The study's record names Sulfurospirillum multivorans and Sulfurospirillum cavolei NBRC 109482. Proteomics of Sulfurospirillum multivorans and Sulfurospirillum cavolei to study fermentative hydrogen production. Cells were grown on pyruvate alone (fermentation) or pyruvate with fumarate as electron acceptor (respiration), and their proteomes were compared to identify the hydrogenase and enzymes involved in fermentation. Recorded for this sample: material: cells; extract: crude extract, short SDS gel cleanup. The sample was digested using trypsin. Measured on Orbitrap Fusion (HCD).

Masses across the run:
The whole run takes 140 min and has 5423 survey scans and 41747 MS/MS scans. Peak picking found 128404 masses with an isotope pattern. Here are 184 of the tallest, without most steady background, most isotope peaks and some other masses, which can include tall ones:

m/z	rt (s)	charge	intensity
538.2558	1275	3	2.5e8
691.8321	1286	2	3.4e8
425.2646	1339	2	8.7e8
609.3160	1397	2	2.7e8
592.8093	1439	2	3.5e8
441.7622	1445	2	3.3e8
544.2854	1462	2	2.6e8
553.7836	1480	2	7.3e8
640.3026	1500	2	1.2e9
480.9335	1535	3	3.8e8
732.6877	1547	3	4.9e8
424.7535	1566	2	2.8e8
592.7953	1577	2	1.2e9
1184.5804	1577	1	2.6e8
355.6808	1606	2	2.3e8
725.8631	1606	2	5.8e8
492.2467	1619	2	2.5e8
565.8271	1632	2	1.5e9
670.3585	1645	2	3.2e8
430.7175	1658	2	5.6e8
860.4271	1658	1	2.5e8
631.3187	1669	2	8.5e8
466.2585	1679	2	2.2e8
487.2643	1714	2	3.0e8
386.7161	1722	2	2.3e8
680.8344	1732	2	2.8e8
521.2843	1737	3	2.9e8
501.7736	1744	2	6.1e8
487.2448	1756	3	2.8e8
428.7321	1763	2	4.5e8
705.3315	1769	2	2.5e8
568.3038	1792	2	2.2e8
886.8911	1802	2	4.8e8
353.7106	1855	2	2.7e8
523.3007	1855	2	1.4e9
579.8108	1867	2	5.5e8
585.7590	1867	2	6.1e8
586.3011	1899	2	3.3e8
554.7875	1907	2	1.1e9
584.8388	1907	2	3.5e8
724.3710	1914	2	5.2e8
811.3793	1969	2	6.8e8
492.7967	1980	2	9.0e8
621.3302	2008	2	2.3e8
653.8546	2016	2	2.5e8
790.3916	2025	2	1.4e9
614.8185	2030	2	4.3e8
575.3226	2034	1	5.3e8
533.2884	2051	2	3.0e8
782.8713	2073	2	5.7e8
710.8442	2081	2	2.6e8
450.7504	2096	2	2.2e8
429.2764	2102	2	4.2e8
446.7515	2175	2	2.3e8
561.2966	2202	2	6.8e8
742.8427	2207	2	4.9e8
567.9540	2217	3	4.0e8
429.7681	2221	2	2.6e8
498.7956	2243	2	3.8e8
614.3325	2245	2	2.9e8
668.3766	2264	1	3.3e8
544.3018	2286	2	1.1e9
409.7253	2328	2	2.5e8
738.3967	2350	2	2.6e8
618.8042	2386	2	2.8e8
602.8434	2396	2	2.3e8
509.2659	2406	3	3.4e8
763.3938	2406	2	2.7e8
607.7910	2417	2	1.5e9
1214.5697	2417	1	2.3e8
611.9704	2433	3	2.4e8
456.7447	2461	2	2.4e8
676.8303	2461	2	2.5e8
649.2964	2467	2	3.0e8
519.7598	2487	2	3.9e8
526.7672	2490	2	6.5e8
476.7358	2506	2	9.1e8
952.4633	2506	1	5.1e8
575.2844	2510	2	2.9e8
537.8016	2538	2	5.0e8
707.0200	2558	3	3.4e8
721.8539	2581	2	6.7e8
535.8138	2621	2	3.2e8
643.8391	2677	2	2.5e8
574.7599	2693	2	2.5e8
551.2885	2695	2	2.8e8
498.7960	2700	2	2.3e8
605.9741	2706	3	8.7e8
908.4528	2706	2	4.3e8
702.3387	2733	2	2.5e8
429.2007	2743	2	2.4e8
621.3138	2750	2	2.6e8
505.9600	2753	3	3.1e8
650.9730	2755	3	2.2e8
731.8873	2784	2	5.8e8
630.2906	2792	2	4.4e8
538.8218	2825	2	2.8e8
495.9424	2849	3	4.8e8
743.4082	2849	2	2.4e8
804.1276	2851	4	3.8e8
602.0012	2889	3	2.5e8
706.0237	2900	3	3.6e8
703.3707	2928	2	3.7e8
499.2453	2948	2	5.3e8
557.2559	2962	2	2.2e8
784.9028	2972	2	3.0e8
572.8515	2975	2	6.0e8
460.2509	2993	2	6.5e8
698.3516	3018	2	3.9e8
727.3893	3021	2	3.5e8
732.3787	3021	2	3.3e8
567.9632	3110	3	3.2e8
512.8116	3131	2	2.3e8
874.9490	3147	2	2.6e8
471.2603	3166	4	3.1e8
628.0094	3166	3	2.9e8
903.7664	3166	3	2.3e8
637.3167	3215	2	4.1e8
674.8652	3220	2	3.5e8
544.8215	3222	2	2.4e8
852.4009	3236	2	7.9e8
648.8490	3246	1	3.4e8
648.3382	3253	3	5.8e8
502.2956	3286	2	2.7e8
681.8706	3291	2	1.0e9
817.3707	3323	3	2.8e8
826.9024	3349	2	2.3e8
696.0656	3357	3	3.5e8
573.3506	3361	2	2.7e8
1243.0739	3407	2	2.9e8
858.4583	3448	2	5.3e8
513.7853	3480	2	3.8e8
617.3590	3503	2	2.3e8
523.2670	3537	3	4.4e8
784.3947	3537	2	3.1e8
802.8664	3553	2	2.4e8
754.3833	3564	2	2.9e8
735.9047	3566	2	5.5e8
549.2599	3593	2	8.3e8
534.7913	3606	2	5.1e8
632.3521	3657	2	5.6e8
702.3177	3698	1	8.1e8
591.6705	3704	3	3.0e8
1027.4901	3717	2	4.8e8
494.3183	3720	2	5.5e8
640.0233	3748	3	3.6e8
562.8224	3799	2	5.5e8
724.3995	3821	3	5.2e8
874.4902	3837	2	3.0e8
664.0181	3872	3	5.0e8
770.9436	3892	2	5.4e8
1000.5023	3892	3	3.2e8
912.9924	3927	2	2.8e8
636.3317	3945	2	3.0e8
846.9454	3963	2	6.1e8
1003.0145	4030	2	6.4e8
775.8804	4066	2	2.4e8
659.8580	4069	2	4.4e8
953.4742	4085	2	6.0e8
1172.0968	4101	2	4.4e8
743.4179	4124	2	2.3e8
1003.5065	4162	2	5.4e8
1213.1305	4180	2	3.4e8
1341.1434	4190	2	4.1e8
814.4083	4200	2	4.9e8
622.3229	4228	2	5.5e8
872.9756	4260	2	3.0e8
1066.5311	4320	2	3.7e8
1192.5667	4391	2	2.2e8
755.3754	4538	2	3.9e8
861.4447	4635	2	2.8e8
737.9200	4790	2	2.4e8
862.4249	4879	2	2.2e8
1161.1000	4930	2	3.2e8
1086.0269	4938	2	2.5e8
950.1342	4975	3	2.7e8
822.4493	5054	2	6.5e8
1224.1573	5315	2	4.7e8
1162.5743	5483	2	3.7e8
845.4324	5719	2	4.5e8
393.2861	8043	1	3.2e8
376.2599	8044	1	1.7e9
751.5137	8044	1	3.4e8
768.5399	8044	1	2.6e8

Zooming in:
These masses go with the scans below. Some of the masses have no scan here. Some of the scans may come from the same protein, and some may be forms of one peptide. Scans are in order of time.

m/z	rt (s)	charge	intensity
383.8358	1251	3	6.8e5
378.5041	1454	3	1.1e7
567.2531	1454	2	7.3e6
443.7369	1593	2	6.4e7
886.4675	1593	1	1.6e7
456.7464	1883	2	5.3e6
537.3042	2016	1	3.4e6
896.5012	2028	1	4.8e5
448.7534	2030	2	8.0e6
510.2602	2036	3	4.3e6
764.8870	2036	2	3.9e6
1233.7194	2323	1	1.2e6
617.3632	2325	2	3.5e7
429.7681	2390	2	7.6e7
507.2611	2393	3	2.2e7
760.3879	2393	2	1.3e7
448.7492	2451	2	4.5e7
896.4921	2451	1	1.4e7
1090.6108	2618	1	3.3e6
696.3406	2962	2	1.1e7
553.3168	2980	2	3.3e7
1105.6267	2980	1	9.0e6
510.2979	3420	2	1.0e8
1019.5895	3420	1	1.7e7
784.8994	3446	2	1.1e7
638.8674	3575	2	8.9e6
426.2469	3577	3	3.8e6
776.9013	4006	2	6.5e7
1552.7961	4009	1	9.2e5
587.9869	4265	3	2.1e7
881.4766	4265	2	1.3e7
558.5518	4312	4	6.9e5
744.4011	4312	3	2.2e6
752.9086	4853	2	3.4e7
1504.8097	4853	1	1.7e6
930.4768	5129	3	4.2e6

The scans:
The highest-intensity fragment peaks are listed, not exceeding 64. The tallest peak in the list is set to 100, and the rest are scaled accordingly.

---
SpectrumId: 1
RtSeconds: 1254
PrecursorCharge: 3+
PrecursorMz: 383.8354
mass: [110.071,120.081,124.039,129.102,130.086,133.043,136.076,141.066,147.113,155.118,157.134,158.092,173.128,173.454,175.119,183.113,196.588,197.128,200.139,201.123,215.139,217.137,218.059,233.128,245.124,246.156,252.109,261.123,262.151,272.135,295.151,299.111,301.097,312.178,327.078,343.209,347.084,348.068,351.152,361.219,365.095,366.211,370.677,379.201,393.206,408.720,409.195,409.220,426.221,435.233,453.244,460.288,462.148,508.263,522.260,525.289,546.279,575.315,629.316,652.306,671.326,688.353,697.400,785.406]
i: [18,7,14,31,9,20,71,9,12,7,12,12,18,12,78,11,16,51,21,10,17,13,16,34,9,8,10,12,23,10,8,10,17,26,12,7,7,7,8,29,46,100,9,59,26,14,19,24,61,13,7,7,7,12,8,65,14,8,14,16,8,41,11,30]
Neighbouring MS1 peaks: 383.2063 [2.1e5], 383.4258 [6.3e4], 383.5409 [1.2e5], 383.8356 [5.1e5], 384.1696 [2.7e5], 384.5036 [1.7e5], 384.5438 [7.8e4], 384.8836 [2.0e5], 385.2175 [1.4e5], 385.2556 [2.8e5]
Assignments:
110.07  immonium H
133.04  a1
136.08  immonium Y
158.09  y1-NH3
175.12  y1
218.06  b2
233.13  PY-CO internal
252.11  NH internal
261.12  PY internal
295.15  y2-NH3
301.10  b3-CH4SO
312.18  y2
347.08  b3-H2O
365.10  b3
393.21  y6(2+)
409.20  y3-NH3
426.22  y3
462.15  b4
508.26  y4-NH3
525.29  y4
671.33  y5-NH3
688.35  y5
785.41  y6
Assignment: C[+57.0215]GM[+15.9949]PYVNHR - very strong
Source protein: Small ribosomal subunit protein uS2 (rpsB, A0AA86AL40)

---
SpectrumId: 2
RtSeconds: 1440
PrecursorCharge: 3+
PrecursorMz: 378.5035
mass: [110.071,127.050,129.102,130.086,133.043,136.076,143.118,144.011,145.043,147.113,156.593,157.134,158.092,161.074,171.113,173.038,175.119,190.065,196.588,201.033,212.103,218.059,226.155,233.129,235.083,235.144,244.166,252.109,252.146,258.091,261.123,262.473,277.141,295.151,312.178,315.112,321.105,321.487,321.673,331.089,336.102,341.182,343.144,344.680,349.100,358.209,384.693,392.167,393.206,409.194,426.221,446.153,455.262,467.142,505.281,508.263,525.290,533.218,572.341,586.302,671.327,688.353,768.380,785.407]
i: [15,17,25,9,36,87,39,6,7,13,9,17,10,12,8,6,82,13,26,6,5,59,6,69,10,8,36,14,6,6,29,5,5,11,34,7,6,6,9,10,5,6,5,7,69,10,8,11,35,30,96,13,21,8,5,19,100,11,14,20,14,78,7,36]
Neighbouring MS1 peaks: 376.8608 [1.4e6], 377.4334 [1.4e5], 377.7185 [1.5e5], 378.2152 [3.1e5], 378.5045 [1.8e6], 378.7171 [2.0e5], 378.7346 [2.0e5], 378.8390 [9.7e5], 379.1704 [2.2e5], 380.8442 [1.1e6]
Relative to scan 1, this peptide measures about 16.00 Da lighter. Recurring here: scan 1's b2, y1, y2, y3, y4, y5, y6 and y6(2+). Shifted by that mass: that scan's b3 to 349.10, b4 to 446.15.
Assignments:
110.07  immonium H
133.04  a1
136.08  immonium Y
156.59  y2(2+)
158.09  y1-NH3
175.12  y1
190.07  a2
218.06  b2
233.13  PY-CO internal
252.11  NH internal
261.12  PY internal
262.47  y6(3+)
295.15  y2-NH3
312.18  y2
321.11  a3
331.09  b3-H2O
344.68  y5(2+)
349.10  b3
384.69  y6-NH3(2+)
392.17  MPY internal
393.21  y6(2+)
409.19  y3-NH3
426.22  y3
446.15  b4
508.26  y4-NH3
525.29  y4
671.33  y5-NH3
688.35  y5
768.38  y6-NH3
785.41  y6
Assignment: C[+57.0215]GMPYVNHR - very strong
Source protein: Small ribosomal subunit protein uS2 (rpsB, A0AA86AL40)

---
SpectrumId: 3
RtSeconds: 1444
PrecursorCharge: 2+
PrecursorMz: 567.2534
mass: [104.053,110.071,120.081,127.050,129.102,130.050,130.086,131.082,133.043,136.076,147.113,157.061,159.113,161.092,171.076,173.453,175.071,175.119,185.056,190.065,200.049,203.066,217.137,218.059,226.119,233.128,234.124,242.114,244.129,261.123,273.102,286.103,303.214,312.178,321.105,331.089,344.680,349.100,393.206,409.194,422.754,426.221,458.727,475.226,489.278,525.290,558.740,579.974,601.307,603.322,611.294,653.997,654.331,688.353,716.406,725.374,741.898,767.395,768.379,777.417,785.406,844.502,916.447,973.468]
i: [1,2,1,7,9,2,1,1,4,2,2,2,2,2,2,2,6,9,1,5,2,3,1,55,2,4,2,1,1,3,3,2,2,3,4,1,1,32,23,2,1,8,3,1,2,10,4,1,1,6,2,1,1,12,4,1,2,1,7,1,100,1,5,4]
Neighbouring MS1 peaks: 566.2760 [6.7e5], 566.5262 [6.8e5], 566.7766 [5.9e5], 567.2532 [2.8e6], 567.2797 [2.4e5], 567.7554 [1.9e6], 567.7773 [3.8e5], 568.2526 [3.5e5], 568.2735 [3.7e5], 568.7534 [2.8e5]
Same neutral mass as scan 2, at another charge and at about the same time. Recurring here: scan 2's y1, y2, y3, y4, y5, y5(2+), y6 and y6(2+).
Assignments:
104.05  immonium M
110.07  immonium H
133.04  a1
136.08  immonium Y
175.12  y1
190.07  a2
200.05  b2-H2O
218.06  b2
233.13  PY-CO internal
261.12  PY internal
312.18  y2
321.11  a3
331.09  b3-H2O
344.68  y5(2+)
349.10  b3
393.21  y6(2+)
409.19  y3-NH3
426.22  y3
458.73  y7(2+)
525.29  y4
558.74  prec-NH3(2+)
611.29  PYVNH internal
688.35  y5
768.38  y6-NH3
785.41  y6
916.45  y7
973.47  y8
Assignment: C[+57.0215]GMPYVNHR - very strong
Source protein: Small ribosomal subunit protein uS2 (rpsB, A0AA86AL40)

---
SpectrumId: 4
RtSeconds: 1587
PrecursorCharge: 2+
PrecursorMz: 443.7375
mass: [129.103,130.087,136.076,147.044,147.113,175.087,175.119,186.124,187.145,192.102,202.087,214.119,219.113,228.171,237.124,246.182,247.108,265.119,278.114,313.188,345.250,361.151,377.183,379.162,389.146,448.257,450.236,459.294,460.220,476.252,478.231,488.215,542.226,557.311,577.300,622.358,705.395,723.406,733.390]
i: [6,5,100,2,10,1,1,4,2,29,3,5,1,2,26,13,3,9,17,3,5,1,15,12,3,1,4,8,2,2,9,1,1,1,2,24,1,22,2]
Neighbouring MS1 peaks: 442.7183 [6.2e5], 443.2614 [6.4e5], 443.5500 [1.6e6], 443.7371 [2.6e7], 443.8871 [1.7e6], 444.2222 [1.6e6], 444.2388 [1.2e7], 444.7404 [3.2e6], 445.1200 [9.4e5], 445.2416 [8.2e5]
Assignments:
129.10  y1-H2O
130.09  y1-NH3
136.08  immonium Y
147.11  y1
186.12  NV-CO internal
214.12  NV internal
228.17  y2-H2O
237.12  a2
246.18  y2
247.11  b2-H2O
265.12  b2
278.11  YN internal
313.19  NVV internal
345.25  y3
361.15  TYN-H2O internal
377.18  YNV internal
379.16  TYN internal
459.29  y4
476.25  YNVV internal
478.23  TYNV internal
542.23  b4
622.36  y5
705.40  y6-H2O
723.41  y6
Assignment: YTYNVVK - very strong
Source protein: Small ribosomal subunit protein uS2 (rpsB, A0AA86AL40)

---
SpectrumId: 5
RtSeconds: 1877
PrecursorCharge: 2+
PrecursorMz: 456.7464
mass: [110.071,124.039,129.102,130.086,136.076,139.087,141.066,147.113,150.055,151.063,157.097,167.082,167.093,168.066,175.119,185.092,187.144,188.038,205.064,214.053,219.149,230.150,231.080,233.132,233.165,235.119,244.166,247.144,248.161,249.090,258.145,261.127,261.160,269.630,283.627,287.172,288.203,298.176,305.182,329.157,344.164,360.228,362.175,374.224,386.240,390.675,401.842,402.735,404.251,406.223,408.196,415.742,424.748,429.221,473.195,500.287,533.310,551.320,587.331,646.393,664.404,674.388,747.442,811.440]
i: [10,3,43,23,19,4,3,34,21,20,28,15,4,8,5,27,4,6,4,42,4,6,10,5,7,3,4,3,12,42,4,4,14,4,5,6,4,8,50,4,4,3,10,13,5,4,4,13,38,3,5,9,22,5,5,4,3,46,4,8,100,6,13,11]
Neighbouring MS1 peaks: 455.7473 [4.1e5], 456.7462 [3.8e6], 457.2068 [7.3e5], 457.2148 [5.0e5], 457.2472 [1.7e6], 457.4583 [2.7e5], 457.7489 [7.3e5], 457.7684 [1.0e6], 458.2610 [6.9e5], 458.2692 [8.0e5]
Assignments:
129.10  y1-H2O
130.09  y1-NH3
147.11  y1
157.10  VG internal
185.09  b2-CH4SO
219.15  FV-CO internal
230.15  y2-H2O
231.08  b2-H2O
233.13  M[+15.9949]L-CO internal
233.17  LF-CO internal
247.14  FV internal
248.16  y2
249.09  b2
258.15  VGT internal
261.13  M[+15.9949]L internal
261.16  LF internal
287.17  y3-H2O
298.18  b3-CH4SO
305.18  y3
344.16  b3-H2O
360.23  LFV internal
362.18  b3
374.22  y7-CH4SO(2+)
386.24  y4-H2O
404.25  y4
406.22  y7(2+)
408.20  M[+15.9949]LF internal
424.75  prec-CH4SO(2+)
533.31  y5-H2O
551.32  y5
646.39  y6-H2O
664.40  y6
747.44  y7-CH4SO
811.44  y7
Assignment: TM[+15.9949]LFVGTK - very strong
Source protein: Small ribosomal subunit protein uS2 (rpsB, A0AA86AL40)

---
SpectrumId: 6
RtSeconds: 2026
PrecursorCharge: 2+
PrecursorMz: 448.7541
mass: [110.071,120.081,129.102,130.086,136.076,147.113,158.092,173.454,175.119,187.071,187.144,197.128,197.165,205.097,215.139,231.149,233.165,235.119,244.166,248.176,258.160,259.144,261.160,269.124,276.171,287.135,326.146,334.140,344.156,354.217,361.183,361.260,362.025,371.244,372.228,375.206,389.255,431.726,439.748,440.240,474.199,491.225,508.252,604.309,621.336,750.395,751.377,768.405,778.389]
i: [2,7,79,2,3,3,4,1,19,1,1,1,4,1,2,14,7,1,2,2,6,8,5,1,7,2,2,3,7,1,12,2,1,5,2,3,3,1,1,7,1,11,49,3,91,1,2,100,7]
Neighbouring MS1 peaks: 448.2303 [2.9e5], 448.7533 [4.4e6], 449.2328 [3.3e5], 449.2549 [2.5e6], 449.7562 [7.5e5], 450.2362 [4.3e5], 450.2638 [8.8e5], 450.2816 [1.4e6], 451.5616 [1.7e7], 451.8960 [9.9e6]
Assignments:
120.08  immonium F
158.09  y1-NH3
175.12  y1
187.07  GE internal
205.10  FG internal
233.17  FI-CO internal
248.18  a2
258.16  b2-H2O
259.14  b2-NH3
261.16  FI internal
276.17  b2
287.14  y2-NH3
334.14  FGE internal
344.16  y3-NH3
361.18  y3
361.26  a3
371.24  b3-H2O
372.23  b3-NH3
389.26  b3
439.75  prec-H2O(2+)
440.24  prec-NH3(2+)
491.23  y4-NH3
508.25  y4
604.31  y5-NH3
621.34  y5
750.40  y6-H2O
751.38  y6-NH3
768.41  y6
Assignment: KFIFGER - very strong
Source protein: Small ribosomal subunit protein uS2 (rpsB, A0AA86AL40)

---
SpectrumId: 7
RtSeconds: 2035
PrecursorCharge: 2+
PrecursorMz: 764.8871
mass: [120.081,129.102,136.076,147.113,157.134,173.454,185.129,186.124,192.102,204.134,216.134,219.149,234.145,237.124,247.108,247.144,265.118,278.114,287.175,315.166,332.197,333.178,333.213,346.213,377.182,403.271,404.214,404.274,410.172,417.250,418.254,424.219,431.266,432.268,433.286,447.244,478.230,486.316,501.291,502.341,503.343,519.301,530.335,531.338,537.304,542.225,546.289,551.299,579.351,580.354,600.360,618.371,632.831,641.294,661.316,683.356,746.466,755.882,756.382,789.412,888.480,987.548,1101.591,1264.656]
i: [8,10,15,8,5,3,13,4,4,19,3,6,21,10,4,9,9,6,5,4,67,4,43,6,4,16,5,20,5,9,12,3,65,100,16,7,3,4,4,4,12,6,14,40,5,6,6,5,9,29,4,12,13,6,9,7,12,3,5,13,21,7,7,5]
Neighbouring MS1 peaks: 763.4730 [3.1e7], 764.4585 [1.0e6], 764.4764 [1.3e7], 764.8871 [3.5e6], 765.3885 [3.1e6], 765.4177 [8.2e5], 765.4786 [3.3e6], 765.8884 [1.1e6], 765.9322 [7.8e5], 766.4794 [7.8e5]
Relative to scan 4, the neutral mass is about 642.30 Da heavier. Shared peaks include that scan's b2, b4 and y1. Moved by the same mass: that scan's y2 to 888.48 (y9 here), y3 to 987.55 (y10 here), y4 to 1101.59 (y11 here), y5 to 1264.66 (y12 here).
Assignments:
129.10  y1-H2O
136.08  immonium Y
147.11  y1
186.12  y2-H2O
204.13  y2
237.12  a2
247.11  b2-H2O
265.12  b2
315.17  y3-H2O
333.18  y3
377.18  YNV internal
404.21  y4
410.17  b3-H2O
478.23  TYNV internal
542.23  b4
546.29  y6
551.30  y11(2+)
632.83  y12(2+)
641.29  b5
661.32  y7
683.36  y13(2+)
755.88  prec-H2O(2+)
756.38  prec-H2O(2+) 13C
789.41  y8
888.48  y9
987.55  y10
1101.59  y11
1264.66  y12
Assignment: YTYNVVKDAAAEGK - very strong
Source protein: Small ribosomal subunit protein uS2 (rpsB, A0AA86AL40)

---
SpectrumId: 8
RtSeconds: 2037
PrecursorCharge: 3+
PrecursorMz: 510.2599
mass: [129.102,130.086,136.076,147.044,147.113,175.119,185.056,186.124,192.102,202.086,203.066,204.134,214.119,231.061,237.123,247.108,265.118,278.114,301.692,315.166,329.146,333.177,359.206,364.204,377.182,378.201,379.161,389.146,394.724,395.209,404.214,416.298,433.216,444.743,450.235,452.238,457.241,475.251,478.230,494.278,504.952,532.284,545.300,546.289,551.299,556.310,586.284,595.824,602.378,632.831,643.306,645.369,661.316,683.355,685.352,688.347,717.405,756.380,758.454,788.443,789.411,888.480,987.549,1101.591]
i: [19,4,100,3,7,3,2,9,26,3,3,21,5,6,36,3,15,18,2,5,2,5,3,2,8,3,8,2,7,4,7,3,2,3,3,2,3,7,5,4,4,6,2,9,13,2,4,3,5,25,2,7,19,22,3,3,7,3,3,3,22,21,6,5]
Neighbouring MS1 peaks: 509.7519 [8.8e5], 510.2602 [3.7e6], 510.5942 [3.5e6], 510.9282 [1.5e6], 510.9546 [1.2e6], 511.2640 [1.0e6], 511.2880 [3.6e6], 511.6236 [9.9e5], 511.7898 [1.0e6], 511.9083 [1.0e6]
The same neutral mass as scan 7, at another charge and at about the same time. The peaks in common include scan 7's y7, y8, y9, y10, y11, y11(2+), y12(2+) and y13(2+).
Assignments:
129.10  y1-H2O
130.09  y1-NH3
136.08  immonium Y
147.11  y1
186.12  y2-H2O
204.13  y2
214.12  NV internal
237.12  a2
247.11  b2-H2O
265.12  b2
278.11  YN internal
315.17  y3-H2O
329.15  DAAA internal
333.18  y3
377.18  YNV internal
379.16  TYN internal
395.21  y8(2+)
404.21  y4
444.74  y9(2+)
457.24  y5-H2O
475.25  y5
478.23  TYNV internal
494.28  y10(2+)
546.29  y6
551.30  y11(2+)
632.83  y12(2+)
643.31  y7-H2O
661.32  y7
683.36  y13(2+)
789.41  y8
888.48  y9
987.55  y10
1101.59  y11
Assignment: YTYNVVKDAAAEGK - very strong
Source protein: Small ribosomal subunit protein uS2 (rpsB, A0AA86AL40)
Likely also present: QLVTHGHILVNGSR, charge 3, m/z 510.96; its peaks: y1 175.12, y4 433.22, y5 532.28, y6 645.37, y7 758.45

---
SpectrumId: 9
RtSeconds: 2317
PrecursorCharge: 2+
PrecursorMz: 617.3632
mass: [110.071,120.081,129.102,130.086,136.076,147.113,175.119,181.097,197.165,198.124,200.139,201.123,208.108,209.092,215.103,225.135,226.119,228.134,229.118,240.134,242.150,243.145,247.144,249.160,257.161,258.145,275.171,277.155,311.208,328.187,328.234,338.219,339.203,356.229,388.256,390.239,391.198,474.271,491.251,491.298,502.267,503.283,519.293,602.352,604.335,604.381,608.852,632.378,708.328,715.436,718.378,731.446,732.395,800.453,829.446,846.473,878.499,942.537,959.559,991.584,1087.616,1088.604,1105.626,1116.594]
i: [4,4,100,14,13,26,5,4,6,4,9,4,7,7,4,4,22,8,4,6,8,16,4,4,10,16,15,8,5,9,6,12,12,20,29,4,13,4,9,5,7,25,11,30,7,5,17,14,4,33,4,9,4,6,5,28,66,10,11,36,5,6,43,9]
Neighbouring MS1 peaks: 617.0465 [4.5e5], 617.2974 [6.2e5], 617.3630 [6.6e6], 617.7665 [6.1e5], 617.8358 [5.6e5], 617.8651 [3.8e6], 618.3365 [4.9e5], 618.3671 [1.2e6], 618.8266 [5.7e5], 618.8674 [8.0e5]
Assignments:
129.10  y1-H2O
130.09  y1-NH3
136.08  immonium Y
147.11  y1
200.14  NI-CO internal
201.12  DL-CO internal
215.10  VD internal
225.14  b2-H2O
226.12  b2-NH3
228.13  NI internal
229.12  DL internal
242.15  LQ internal
243.15  b2
249.16  IY-CO internal
257.16  y2-H2O
258.15  y2-NH3
275.17  y2
277.16  IY internal
328.19  IVD internal
328.23  a3
338.22  b3-H2O
339.20  b3-NH3
356.23  b3
388.26  y3
390.24  IYI internal
391.20  NIY internal
491.25  YIVD internal
491.30  a4
502.27  b4-NH3
503.28  y4
519.29  b4
602.35  y5
604.38  a5
608.85  prec-NH3(2+)
632.38  b5
715.44  y6
731.45  b6
829.45  b7-NH3
846.47  b7
878.50  y7
942.54  b8-NH3
959.56  b8
991.58  y8
1087.62  b9
1088.60  y9-NH3
1105.63  y9
Assignment: KNIYIVDLQK - very strong
Source protein: Small ribosomal subunit protein uS2 (rpsB, A0AA86AL40)

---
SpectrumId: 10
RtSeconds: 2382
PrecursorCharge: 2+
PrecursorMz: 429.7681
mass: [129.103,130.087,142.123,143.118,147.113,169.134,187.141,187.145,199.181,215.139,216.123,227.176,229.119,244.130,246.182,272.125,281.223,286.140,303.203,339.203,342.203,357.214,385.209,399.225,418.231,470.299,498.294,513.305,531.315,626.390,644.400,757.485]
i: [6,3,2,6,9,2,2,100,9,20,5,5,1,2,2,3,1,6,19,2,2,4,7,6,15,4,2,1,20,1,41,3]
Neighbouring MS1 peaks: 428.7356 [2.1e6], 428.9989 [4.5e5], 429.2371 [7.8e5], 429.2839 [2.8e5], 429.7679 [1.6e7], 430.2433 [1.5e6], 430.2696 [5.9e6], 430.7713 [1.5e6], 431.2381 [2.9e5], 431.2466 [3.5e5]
Assignments:
129.10  y1-H2O
130.09  y1-NH3
147.11  y1
244.13  b2
339.20  b3-H2O
357.21  b3
470.30  b4
Assignment: DKILELK - weak; EVKIELK - very weak

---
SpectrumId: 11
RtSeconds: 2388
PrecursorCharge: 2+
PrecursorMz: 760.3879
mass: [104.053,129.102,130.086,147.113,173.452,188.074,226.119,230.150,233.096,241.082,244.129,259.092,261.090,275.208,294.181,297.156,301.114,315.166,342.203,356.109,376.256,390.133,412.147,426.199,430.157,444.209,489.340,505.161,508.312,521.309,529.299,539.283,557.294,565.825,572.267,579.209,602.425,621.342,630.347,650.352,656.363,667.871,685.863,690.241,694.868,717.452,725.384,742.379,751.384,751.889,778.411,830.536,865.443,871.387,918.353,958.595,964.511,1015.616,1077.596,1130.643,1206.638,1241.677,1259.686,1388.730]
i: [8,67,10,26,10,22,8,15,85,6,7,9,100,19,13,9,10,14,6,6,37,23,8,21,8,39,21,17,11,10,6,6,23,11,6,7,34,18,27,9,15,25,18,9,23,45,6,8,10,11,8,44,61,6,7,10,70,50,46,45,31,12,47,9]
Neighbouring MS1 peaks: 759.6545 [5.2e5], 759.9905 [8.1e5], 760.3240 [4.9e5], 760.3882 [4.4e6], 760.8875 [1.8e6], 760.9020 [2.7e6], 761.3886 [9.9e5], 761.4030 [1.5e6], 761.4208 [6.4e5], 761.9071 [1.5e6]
Assignments:
104.05  immonium M
129.10  y1-H2O
130.09  y1-NH3
147.11  y1
230.15  TK internal
233.10  a2
241.08  EE-H2O internal
259.09  EE internal
261.09  b2
275.21  y2
301.11  DGQ internal
342.20  IDL internal
376.26  y3
390.13  b3
430.16  EDGQ internal
489.34  y4
505.16  b4
508.31  y9(2+)
565.83  y10(2+)
602.43  y5
621.34  y11-H2O(2+)
630.35  y11(2+)
685.86  y12-H2O(2+)
690.24  b6
694.87  y12(2+)
717.45  y6
751.38  prec-H2O(2+)
751.89  prec-H2O(2+) 13C
830.54  y7
918.35  b8
958.60  y8
1015.62  y9
1130.64  y10
1241.68  y11-H2O
1259.69  y11
1388.73  y12
Assignment: MEEDGQIDLLTKK - very strong
Source protein: Small ribosomal subunit protein uS2 (rpsB, A0AA86AL40)
Likely also present: ADKEIVSQENLFK, charge 2, m/z 760.90; its peaks: y2 294.18, b3 315.17, b4 444.21, y4 521.31, b5 557.29, y5 650.35, b6 656.36, y6 778.41, y7 865.44, y8 964.51, y9 1077.60, y10 1206.64

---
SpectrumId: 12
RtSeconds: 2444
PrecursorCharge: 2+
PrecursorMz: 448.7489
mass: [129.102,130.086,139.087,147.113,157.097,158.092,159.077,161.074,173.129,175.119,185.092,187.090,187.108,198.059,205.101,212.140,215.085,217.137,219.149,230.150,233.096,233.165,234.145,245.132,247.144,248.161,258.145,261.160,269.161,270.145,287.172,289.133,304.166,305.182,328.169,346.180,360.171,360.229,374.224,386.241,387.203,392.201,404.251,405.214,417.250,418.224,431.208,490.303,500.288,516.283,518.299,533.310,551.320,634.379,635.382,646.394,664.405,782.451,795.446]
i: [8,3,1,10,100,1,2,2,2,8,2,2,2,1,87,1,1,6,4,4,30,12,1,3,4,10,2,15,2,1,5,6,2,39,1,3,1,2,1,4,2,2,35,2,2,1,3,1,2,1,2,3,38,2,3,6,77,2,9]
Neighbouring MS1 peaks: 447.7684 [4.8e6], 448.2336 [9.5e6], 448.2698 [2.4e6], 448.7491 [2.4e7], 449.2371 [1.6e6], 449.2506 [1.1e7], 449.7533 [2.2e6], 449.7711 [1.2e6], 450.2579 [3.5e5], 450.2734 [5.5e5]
Relative to scan 5, the neutral mass is about 16.00 Da lighter. The peaks in common include scan 5's y1, y2, y3, y4, y5 and y6. Shifted by that mass: scan 5's b2 to 233.10, b3 to 346.18, y7 to 795.45.
Assignments:
129.10  y1-H2O
130.09  y1-NH3
147.11  y1
157.10  VG internal
159.08  GT internal
205.10  a2
215.09  b2-H2O
217.14  ML-CO internal
219.15  FV-CO internal
230.15  y2-H2O
233.10  b2
233.17  LF-CO internal
245.13  ML internal
247.14  FV internal
248.16  y2
258.15  VGT internal
261.16  LF internal
287.17  y3-H2O
304.17  FVG internal
305.18  y3
328.17  b3-H2O
346.18  b3
360.23  LFV internal
386.24  y4-H2O
392.20  MLF internal
404.25  y4
405.21  FVGT internal
417.25  LFVG internal
533.31  y5-H2O
551.32  y5
646.39  y6-H2O
664.41  y6
795.45  y7
Assignment: TMLFVGTK - very strong
Source protein: Small ribosomal subunit protein uS2 (rpsB, A0AA86AL40)

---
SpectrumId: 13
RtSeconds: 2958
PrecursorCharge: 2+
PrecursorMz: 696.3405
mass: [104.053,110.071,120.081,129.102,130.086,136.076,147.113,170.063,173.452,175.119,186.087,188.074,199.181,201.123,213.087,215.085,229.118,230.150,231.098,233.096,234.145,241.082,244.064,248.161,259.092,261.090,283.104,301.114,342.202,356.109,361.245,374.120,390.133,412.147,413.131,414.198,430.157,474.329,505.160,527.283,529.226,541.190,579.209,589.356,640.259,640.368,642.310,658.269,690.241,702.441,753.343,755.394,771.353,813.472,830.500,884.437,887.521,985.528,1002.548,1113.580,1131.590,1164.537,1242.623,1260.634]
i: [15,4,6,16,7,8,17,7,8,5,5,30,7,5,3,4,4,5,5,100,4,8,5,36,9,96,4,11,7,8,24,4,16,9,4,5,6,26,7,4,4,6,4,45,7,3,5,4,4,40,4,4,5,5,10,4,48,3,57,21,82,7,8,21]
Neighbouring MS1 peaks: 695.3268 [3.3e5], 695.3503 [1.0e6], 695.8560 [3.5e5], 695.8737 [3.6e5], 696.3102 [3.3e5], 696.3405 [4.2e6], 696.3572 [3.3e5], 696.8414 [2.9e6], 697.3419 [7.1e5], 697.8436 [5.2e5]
Compared with scan 11, this peptide measures about 128.09 Da lighter. Shared peaks include that scan's b2, b3, b4, b6 and y1. Shifted by that mass: scan 11's y3 to 248.16 (y2 here), y4 to 361.25 (y3 here), y5 to 474.33 (y4 here), y6 to 589.36 (y5 here), y7 to 702.44 (y6 here).
Assignments:
104.05  immonium M
129.10  y1-H2O
130.09  y1-NH3
147.11  y1
186.09  GQ internal
201.12  ID-CO internal
229.12  ID internal
230.15  y2-H2O
231.10  EE-CO internal
233.10  a2
241.08  EE-H2O internal
248.16  y2
259.09  EE internal
261.09  b2
301.11  DGQ internal
342.20  IDL internal
356.11  EED-H2O internal
361.25  y3
374.12  EED internal
390.13  b3
414.20  DGQI internal
430.16  EDGQ internal
474.33  y4
505.16  b4
589.36  y5
690.24  b6
702.44  y6
813.47  y7-NH3
830.50  y7
887.52  y8
985.53  y9-NH3
1002.55  y9
1113.58  y10-H2O
1131.59  y10
1242.62  y11-H2O
1260.63  y11
Assignment: MEEDGQIDLLTK - very strong
Source protein: Small ribosomal subunit protein uS2 (rpsB, A0AA86AL40)

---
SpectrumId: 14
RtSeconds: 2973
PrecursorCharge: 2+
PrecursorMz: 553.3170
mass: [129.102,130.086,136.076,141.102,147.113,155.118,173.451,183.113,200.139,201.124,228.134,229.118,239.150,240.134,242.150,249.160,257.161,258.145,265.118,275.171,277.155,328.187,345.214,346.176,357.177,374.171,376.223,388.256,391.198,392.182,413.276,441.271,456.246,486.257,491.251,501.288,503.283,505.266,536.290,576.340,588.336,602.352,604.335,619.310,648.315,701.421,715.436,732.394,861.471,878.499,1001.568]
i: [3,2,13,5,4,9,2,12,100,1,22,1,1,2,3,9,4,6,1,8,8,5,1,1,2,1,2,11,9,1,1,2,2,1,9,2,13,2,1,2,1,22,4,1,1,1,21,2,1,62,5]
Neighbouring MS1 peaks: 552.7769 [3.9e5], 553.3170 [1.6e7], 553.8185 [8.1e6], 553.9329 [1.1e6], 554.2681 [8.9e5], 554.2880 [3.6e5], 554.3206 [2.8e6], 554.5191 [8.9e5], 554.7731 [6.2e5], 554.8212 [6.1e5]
Compared with scan 9, this peptide measures about 128.09 Da lighter. Recurring here: scan 9's y1, y2, y3, y4, y5, y6 and y7. Shifted by that mass: that scan's b3 to 228.13 (b2 here), b4 to 391.20 (b3 here).
Assignments:
129.10  y1-H2O
130.09  y1-NH3
136.08  immonium Y
147.11  y1
200.14  a2
201.12  DL-CO internal
228.13  b2
229.12  DL internal
242.15  LQ internal
249.16  IY-CO internal
257.16  y2-H2O
258.15  y2-NH3
275.17  y2
277.16  IY internal
328.19  IVD internal
357.18  DLQ internal
374.17  b3-NH3
376.22  YIV internal
388.26  y3
391.20  b3
441.27  IVDL internal
456.25  VDLQ internal
486.26  y4-NH3
491.25  YIVD internal
503.28  y4
602.35  y5
715.44  y6
861.47  y7-NH3
878.50  y7
Assignment: NIYIVDLQK - very strong
Source protein: Small ribosomal subunit protein uS2 (rpsB, A0AA86AL40)

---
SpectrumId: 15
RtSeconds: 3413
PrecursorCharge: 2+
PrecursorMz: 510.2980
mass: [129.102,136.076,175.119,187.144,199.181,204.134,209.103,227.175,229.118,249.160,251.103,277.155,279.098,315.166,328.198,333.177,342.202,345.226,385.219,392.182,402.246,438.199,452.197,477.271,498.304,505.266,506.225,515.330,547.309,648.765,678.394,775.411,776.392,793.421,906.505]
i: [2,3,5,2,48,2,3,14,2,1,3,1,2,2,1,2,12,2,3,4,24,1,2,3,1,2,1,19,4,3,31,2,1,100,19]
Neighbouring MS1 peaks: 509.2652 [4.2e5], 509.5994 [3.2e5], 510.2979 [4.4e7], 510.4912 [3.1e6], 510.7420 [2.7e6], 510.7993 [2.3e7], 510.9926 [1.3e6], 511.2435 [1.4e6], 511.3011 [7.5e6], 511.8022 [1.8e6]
Assignments:
136.08  immonium Y
175.12  y1
199.18  a2
227.18  b2
229.12  LD internal
249.16  YL-CO internal
251.10  DY-CO internal
277.16  YL internal
279.10  DY internal
328.20  y3-NH3
342.20  b3
345.23  y3
385.22  y4-NH3
392.18  LDY internal
402.25  y4
477.27  a4
498.30  y5-NH3
505.27  b4
515.33  y5
678.39  y6
775.41  y7-H2O
776.39  y7-NH3
793.42  y7
906.51  y8
Assignment: LLDYLGGIR - very strong
Source protein: Small ribosomal subunit protein uS2 (rpsB, A0AA86AL40)

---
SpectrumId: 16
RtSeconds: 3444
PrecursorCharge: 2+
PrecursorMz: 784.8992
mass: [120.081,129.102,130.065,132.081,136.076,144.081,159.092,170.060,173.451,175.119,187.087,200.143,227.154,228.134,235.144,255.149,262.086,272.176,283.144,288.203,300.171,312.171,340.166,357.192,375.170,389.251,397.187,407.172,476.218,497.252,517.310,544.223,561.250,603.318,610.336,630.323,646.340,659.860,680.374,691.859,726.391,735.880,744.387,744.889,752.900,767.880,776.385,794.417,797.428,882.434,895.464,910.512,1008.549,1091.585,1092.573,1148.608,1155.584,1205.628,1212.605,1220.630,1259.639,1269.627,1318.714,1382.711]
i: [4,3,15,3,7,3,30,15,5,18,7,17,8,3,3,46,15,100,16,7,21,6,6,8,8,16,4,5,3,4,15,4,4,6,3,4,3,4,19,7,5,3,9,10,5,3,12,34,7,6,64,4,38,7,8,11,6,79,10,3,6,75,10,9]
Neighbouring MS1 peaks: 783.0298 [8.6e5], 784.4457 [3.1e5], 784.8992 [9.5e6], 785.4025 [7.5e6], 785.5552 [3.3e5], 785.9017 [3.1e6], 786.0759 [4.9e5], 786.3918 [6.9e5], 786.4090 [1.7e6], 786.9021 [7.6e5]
Assignments:
136.08  immonium Y
159.09  immonium W
175.12  y1
228.13  LGG internal
262.09  GGM[+15.9949] internal
272.18  a2
288.20  y2
300.17  b2
357.19  b3
375.17  LGGM[+15.9949] internal
389.25  y3
476.22  M[+15.9949]LTN internal
497.25  b5-CH4SO
517.31  y4
561.25  b5
610.34  b6-CH4SO
659.86  y12-CH4SO(2+)
680.37  y5
691.86  y12(2+)
752.90  prec-CH4SO(2+)
776.39  prec-NH3(2+)
794.42  y6
895.46  y7
1008.55  y8
1091.59  y9-CH4SO
1148.61  y10-CH4SO
1155.58  y9
1205.63  y11-CH4SO
1212.61  y10
1269.63  y11
1318.71  y12-CH4SO
1382.71  y12
Assignment: WLGGM[+15.9949]LTNYQTIR - very strong
Source protein: Small ribosomal subunit protein uS2 (rpsB, A0AA86AL40)

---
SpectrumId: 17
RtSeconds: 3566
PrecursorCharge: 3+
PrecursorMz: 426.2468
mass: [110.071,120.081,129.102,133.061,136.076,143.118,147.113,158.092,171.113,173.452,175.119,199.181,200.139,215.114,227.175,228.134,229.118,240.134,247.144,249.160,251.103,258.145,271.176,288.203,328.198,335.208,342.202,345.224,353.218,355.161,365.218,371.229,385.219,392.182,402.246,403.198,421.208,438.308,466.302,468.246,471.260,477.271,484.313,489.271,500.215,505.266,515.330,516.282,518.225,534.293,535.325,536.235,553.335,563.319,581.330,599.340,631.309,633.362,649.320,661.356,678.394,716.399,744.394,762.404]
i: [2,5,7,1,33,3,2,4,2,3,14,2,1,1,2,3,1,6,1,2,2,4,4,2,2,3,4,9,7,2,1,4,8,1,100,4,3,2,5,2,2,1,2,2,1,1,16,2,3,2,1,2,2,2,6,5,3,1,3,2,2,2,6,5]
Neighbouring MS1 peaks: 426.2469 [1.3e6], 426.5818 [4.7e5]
Against scan 15, the neutral mass is about 257.14 Da heavier. The peaks in common include scan 15's y1, y3, y4, y5 and y6. Shifted by that mass: scan 15's b2 to 484.31 (b4 here), b3 to 599.34 (b5 here), b4 to 762.40 (b6 here).
Assignments:
136.08  immonium Y
143.12  LG-CO internal
158.09  y1-NH3
171.11  LG internal
175.12  y1
199.18  LL-CO internal
227.18  LL internal
228.13  LGG internal
229.12  LD internal
240.13  b2-H2O
258.15  b2
271.18  y2-NH3
288.20  y2
328.20  y3-NH3
342.20  LLD internal
345.22  y3
353.22  b3-H2O
371.23  b3
385.22  y4-NH3
392.18  LDY internal
402.25  y4
466.30  b4-H2O
484.31  b4
505.27  LLDY internal
515.33  y5
581.33  b5-H2O
599.34  b5
678.39  y6
744.39  b6-H2O
762.40  b6
Assignment: EKLLDYLGGIR - very strong
Source protein: Small ribosomal subunit protein uS2 (rpsB, A0AA86AL40)

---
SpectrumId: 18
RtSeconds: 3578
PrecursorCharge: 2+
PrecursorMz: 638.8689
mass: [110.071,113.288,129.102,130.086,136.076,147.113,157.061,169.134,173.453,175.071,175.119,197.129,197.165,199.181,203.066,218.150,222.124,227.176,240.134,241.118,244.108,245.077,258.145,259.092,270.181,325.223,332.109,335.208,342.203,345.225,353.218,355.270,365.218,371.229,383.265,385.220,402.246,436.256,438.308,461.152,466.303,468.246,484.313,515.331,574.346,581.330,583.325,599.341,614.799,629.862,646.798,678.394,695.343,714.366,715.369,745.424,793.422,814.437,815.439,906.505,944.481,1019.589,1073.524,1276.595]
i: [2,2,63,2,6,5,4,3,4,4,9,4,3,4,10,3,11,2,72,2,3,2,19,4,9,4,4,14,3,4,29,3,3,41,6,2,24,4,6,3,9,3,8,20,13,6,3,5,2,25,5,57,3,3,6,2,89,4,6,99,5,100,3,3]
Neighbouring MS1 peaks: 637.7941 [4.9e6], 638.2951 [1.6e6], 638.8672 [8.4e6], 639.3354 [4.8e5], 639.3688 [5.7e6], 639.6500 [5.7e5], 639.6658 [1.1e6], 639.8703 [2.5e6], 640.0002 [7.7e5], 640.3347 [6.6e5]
Same neutral mass as scan 17, at another charge and at about the same time. The peaks in common include scan 17's b3, b4, b5, y1, y3, y4, y5 and y6.
Assignments:
136.08  immonium Y
175.12  y1
199.18  LL-CO internal
227.18  LL internal
240.13  b2-H2O
241.12  b2-NH3
258.15  b2
342.20  LLD internal
345.23  y3
353.22  b3-H2O
355.27  KLL internal
371.23  b3
385.22  y4-NH3
402.25  y4
466.30  b4-H2O
484.31  b4
515.33  y5
574.35  y10(2+)
581.33  b5-H2O
599.34  b5
629.86  prec-H2O(2+)
678.39  y6
793.42  y7
906.51  y8
1019.59  y9
Assignment: EKLLDYLGGIR - very strong
Source protein: Small ribosomal subunit protein uS2 (rpsB, A0AA86AL40)
Likely also present: SDEEVMFAFAK, charge 2, m/z 637.29; its peaks: y1 147.11, b2 203.07, y2 218.15, b3 332.11, y3 365.22, y4 436.26, b4 461.15, y5 583.33, y6 714.37

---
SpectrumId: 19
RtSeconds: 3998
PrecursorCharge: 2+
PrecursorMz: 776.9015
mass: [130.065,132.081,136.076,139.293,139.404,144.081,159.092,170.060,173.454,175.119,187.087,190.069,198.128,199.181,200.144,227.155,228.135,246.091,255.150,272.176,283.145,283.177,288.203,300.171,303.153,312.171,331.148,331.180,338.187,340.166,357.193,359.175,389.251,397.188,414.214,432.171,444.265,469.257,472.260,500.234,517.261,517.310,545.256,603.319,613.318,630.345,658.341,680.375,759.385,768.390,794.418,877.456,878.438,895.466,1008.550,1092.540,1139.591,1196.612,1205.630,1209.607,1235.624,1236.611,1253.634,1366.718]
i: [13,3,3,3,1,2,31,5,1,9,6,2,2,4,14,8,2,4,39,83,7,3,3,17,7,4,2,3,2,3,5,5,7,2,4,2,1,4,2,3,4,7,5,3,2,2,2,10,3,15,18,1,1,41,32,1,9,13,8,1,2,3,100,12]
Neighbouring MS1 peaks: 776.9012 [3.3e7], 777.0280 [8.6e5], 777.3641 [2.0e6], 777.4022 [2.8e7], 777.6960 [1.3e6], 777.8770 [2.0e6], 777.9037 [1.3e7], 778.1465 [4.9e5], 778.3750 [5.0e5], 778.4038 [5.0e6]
Compared with scan 16, the neutral mass is about 16.00 Da lighter. The peaks in common include scan 16's y1, y2, y3, y4, y5, y6, y7 and y8. Moved by the same mass: scan 16's b5 to 545.26, y9 to 1139.59, y10 to 1196.61, y11 to 1253.63, y12 to 1366.72.
Assignments:
136.08  immonium Y
159.09  immonium W
175.12  y1
228.14  LGG internal
246.09  GGM internal
272.18  a2
288.20  y2
300.17  b2
357.19  b3
359.18  LGGM internal
389.25  y3
414.21  b4
517.26  a5
517.31  y4
545.26  b5
630.35  a6
658.34  b6
680.38  y5
759.39  b7
768.39  prec-NH3(2+)
794.42  y6
877.46  y7-H2O
878.44  y7-NH3
895.47  y7
1008.55  y8
1139.59  y9
1196.61  y10
1235.62  y11-H2O
1236.61  y11-NH3
1253.63  y11
1366.72  y12
Assignment: WLGGMLTNYQTIR - very strong
Source protein: Small ribosomal subunit protein uS2 (rpsB, A0AA86AL40)

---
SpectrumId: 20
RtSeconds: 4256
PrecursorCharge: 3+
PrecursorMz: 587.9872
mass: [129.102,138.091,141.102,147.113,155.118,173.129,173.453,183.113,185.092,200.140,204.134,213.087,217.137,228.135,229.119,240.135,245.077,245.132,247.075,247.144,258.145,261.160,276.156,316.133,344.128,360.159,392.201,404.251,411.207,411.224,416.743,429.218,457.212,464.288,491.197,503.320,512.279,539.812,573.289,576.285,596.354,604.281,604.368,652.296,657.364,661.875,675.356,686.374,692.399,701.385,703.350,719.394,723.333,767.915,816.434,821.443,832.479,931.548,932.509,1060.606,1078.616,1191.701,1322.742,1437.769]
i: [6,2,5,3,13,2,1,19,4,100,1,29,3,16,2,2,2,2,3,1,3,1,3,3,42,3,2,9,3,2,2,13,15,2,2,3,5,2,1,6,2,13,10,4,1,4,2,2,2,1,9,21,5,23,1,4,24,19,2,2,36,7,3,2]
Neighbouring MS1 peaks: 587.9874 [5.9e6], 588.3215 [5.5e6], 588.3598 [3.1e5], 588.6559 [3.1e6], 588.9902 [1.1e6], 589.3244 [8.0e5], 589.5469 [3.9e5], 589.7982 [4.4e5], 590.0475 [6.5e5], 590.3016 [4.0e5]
Assignments:
129.10  y1-H2O
147.11  y1
185.09  PD-CO internal
200.14  a2
213.09  PD internal
217.14  MI-CO internal
228.14  b2
229.12  ID internal
245.13  MI internal
247.08  DM internal
247.14  FV internal
258.15  y2-H2O
261.16  IF internal
276.16  y2
344.13  PDM internal
360.16  DMI internal
392.20  MIF internal
404.25  y3
416.74  y7(2+)
457.21  LPDM internal
503.32  y4
512.28  y13(3+)
539.81  y9(2+)
596.35  y10(2+)
604.28  PDMIF internal
604.37  y5
661.88  y11(2+)
701.39  y6-H2O
703.35  PDMIFV internal
719.39  y6
767.92  y13(2+)
832.48  y7
931.55  y8
1060.61  y9-H2O
1078.62  y9
1191.70  y10
1322.74  y11
1437.77  y12
Assignment: NLPDMIFVIDTVKEK - very strong
Source protein: Small ribosomal subunit protein uS2 (rpsB, A0AA86AL40)

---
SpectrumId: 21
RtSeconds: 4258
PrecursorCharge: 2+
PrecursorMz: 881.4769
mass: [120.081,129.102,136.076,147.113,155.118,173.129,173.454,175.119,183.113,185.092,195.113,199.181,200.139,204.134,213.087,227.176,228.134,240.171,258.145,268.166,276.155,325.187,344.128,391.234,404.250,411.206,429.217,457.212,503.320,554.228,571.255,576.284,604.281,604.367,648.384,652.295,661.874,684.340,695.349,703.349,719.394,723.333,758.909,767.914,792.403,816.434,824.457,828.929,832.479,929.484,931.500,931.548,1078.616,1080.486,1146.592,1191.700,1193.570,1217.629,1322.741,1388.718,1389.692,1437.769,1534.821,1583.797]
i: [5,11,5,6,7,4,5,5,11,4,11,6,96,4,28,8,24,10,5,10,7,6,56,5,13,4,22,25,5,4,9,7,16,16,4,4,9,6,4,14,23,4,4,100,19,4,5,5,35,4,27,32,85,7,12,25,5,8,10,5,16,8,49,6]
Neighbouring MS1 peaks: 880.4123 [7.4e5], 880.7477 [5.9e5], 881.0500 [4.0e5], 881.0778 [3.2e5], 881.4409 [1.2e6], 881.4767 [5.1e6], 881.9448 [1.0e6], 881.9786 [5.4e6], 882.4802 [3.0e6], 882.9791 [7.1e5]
Same neutral mass as scan 20, at another charge and at about the same time. Recurring here: scan 20's y7, y8, y9, y10, y11, y11(2+), y12 and y13(2+).
Assignments:
120.08  immonium F
129.10  y1-H2O
147.11  y1
185.09  PD-CO internal
200.14  a2
213.09  PD internal
228.13  b2
258.15  y2-H2O
276.16  y2
325.19  b3
344.13  PDM internal
404.25  y3
457.21  LPDM internal
503.32  y4
554.23  b5-NH3
571.26  b5
604.28  PDMIF internal
604.37  y5
661.87  y11(2+)
684.34  b6
703.35  PDMIFV internal
719.39  y6
758.91  y13-H2O(2+)
767.91  y13(2+)
824.46  y14(2+)
832.48  y7
931.55  y8
1078.62  y9
1191.70  y10
1322.74  y11
1437.77  y12
1534.82  y13
Assignment: NLPDMIFVIDTVKEK - very strong
Source protein: Small ribosomal subunit protein uS2 (rpsB, A0AA86AL40)

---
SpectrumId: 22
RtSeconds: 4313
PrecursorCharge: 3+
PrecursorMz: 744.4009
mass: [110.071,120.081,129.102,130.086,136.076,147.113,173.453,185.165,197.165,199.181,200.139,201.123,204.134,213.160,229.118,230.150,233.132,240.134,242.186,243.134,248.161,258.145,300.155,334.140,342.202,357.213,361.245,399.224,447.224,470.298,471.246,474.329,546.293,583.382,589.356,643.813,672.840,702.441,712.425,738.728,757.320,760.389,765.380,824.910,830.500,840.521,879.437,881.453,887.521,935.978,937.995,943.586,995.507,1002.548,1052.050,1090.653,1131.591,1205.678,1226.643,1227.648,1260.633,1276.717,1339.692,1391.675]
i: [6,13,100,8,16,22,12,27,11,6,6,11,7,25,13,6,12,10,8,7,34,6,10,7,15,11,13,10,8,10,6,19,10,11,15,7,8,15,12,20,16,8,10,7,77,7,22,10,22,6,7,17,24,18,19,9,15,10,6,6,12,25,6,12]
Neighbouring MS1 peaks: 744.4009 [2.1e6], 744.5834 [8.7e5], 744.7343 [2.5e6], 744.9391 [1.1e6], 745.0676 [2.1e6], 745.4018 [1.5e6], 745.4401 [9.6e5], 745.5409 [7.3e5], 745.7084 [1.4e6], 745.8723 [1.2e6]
Against scan 13, this peptide measures about 839.51 Da heavier. The peaks in common include scan 13's y4, y5, y6, y7, y8, y9, y10 and y11.
Assignments:
129.10  y1-H2O
130.09  y1-NH3
147.11  y1
201.12  LD-CO internal
229.12  LD internal
230.15  y2-H2O
240.13  EK-H2O internal
242.19  b2
243.13  IE internal
248.16  y2
258.15  EK internal
342.20  LDI internal
357.21  b3
361.25  y3
470.30  b4
471.25  DIIE internal
474.33  y4
583.38  b5
589.36  y5
672.84  b11(2+)
702.44  y6
712.43  b6
738.73  prec-NH3(3+)
760.39  y13(2+)
765.38  b13(2+)
824.91  y14(2+)
830.50  y7
840.52  b7
879.44  b15(2+)
881.45  y15(2+)
887.52  y8
935.98  b16(2+)
938.00  y16(2+)
995.51  y17(2+)
1002.55  y9
1052.05  y18(2+)
1131.59  y10
1260.63  y11
1391.68  y12
Assignment: KLDIIEKMEEDGQIDLLTK - very strong
Source protein: Small ribosomal subunit protein uS2 (rpsB, A0AA86AL40)

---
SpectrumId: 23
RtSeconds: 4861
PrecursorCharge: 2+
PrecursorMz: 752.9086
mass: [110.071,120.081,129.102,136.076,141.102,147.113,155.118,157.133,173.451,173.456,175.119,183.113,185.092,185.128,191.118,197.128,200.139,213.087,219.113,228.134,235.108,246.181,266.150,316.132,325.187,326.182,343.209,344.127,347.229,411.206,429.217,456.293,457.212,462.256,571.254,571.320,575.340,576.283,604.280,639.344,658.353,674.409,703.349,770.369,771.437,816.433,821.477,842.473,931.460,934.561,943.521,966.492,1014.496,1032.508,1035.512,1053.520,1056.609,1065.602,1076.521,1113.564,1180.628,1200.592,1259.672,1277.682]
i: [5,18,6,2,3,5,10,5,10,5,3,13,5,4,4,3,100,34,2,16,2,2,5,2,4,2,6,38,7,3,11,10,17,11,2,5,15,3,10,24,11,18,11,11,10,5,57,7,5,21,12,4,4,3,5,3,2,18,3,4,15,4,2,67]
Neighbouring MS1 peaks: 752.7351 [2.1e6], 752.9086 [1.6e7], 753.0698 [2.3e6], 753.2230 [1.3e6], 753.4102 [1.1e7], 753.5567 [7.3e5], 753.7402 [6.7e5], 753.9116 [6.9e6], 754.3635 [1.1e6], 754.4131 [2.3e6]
Compared with scan 21, this peptide measures about 257.14 Da lighter. Shared peaks include scan 21's b2, b3, b5 and y1. Moved by the same mass: that scan's y4 to 246.18 (y2 here), y5 to 347.23 (y3 here), y6 to 462.26 (y4 here), y7 to 575.34 (y5 here), y8 to 674.41 (y6 here).
Assignments:
120.08  immonium F
129.10  y1-H2O
147.11  y1
185.09  PD-CO internal
200.14  a2
213.09  PD internal
228.13  b2
246.18  y2
325.19  b3
344.13  PDM internal
347.23  y3
457.21  LPDM internal
462.26  y4
571.25  b5
575.34  y5
604.28  PDMIF internal
639.34  y11(2+)
674.41  y6
703.35  PDMIFV internal
821.48  y7
934.56  y8
1065.60  y9
1180.63  y10
1259.67  y11-H2O
1277.68  y11
Assignment: NLPDMIFVIDTVK - very strong
Source protein: Small ribosomal subunit protein uS2 (rpsB, A0AA86AL40)
Likely also present: APTQGSVEPVSFITAISDLPAR, charge 3, m/z 752.74; its peaks: y1 175.12, y3 343.21, y4 456.29, y5 571.32, y6 658.35, b8 770.37, y7 771.44, y8 842.47, y9 943.52, b10 966.49, b11 1053.52, y10 1056.61, b12 1200.59

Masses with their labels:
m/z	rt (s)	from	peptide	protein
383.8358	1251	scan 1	C[+57.0215]GM[+15.9949]PYVNHR	rpsB
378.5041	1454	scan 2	C[+57.0215]GMPYVNHR	rpsB
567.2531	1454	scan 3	C[+57.0215]GMPYVNHR	rpsB
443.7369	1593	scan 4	YTYNVVK	rpsB
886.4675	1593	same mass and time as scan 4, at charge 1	YTYNVVK	rpsB
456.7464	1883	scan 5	TM[+15.9949]LFVGTK	rpsB
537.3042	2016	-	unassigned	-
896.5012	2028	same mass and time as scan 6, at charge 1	KFIFGER	rpsB
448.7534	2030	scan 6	KFIFGER	rpsB
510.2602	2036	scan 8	YTYNVVKDAAAEGK	rpsB
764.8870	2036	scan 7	YTYNVVKDAAAEGK	rpsB
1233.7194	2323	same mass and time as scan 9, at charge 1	KNIYIVDLQK	rpsB
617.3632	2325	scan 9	KNIYIVDLQK	rpsB
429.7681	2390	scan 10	DKILELK (only a guess)	-
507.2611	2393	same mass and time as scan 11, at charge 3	MEEDGQIDLLTKK	rpsB
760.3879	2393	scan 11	MEEDGQIDLLTKK	rpsB
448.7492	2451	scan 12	TMLFVGTK	rpsB
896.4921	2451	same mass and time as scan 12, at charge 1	TMLFVGTK	rpsB
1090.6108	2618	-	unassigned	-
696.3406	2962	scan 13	MEEDGQIDLLTK	rpsB
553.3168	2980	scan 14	NIYIVDLQK	rpsB
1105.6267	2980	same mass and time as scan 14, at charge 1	NIYIVDLQK	rpsB
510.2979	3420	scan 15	LLDYLGGIR	rpsB
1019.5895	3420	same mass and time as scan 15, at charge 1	LLDYLGGIR	rpsB
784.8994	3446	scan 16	WLGGM[+15.9949]LTNYQTIR	rpsB
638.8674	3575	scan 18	EKLLDYLGGIR	rpsB
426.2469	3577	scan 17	EKLLDYLGGIR	rpsB
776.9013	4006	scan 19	WLGGMLTNYQTIR	rpsB
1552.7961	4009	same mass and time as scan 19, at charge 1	WLGGMLTNYQTIR	rpsB
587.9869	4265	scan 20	NLPDMIFVIDTVKEK	rpsB
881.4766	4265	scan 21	NLPDMIFVIDTVKEK	rpsB
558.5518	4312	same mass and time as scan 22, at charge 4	KLDIIEKMEEDGQIDLLTK	rpsB
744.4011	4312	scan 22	KLDIIEKMEEDGQIDLLTK	rpsB
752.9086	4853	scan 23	NLPDMIFVIDTVK	rpsB
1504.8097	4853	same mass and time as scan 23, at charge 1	NLPDMIFVIDTVK	rpsB
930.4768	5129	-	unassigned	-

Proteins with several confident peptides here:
- Scans 1, 2, 3, 4, 5, 6, 7, 8, 9, 11, 12, 13, 14, 15, 16, 17, 18, 19, 20, 21, 22 and 23: 15 peptides of Small ribosomal subunit protein uS2 (rpsB, A0AA86AL40). These scans cover residues 27-43, 50-71, 85-106, 111-130, 140-150 and 154-168 of its 262 residues.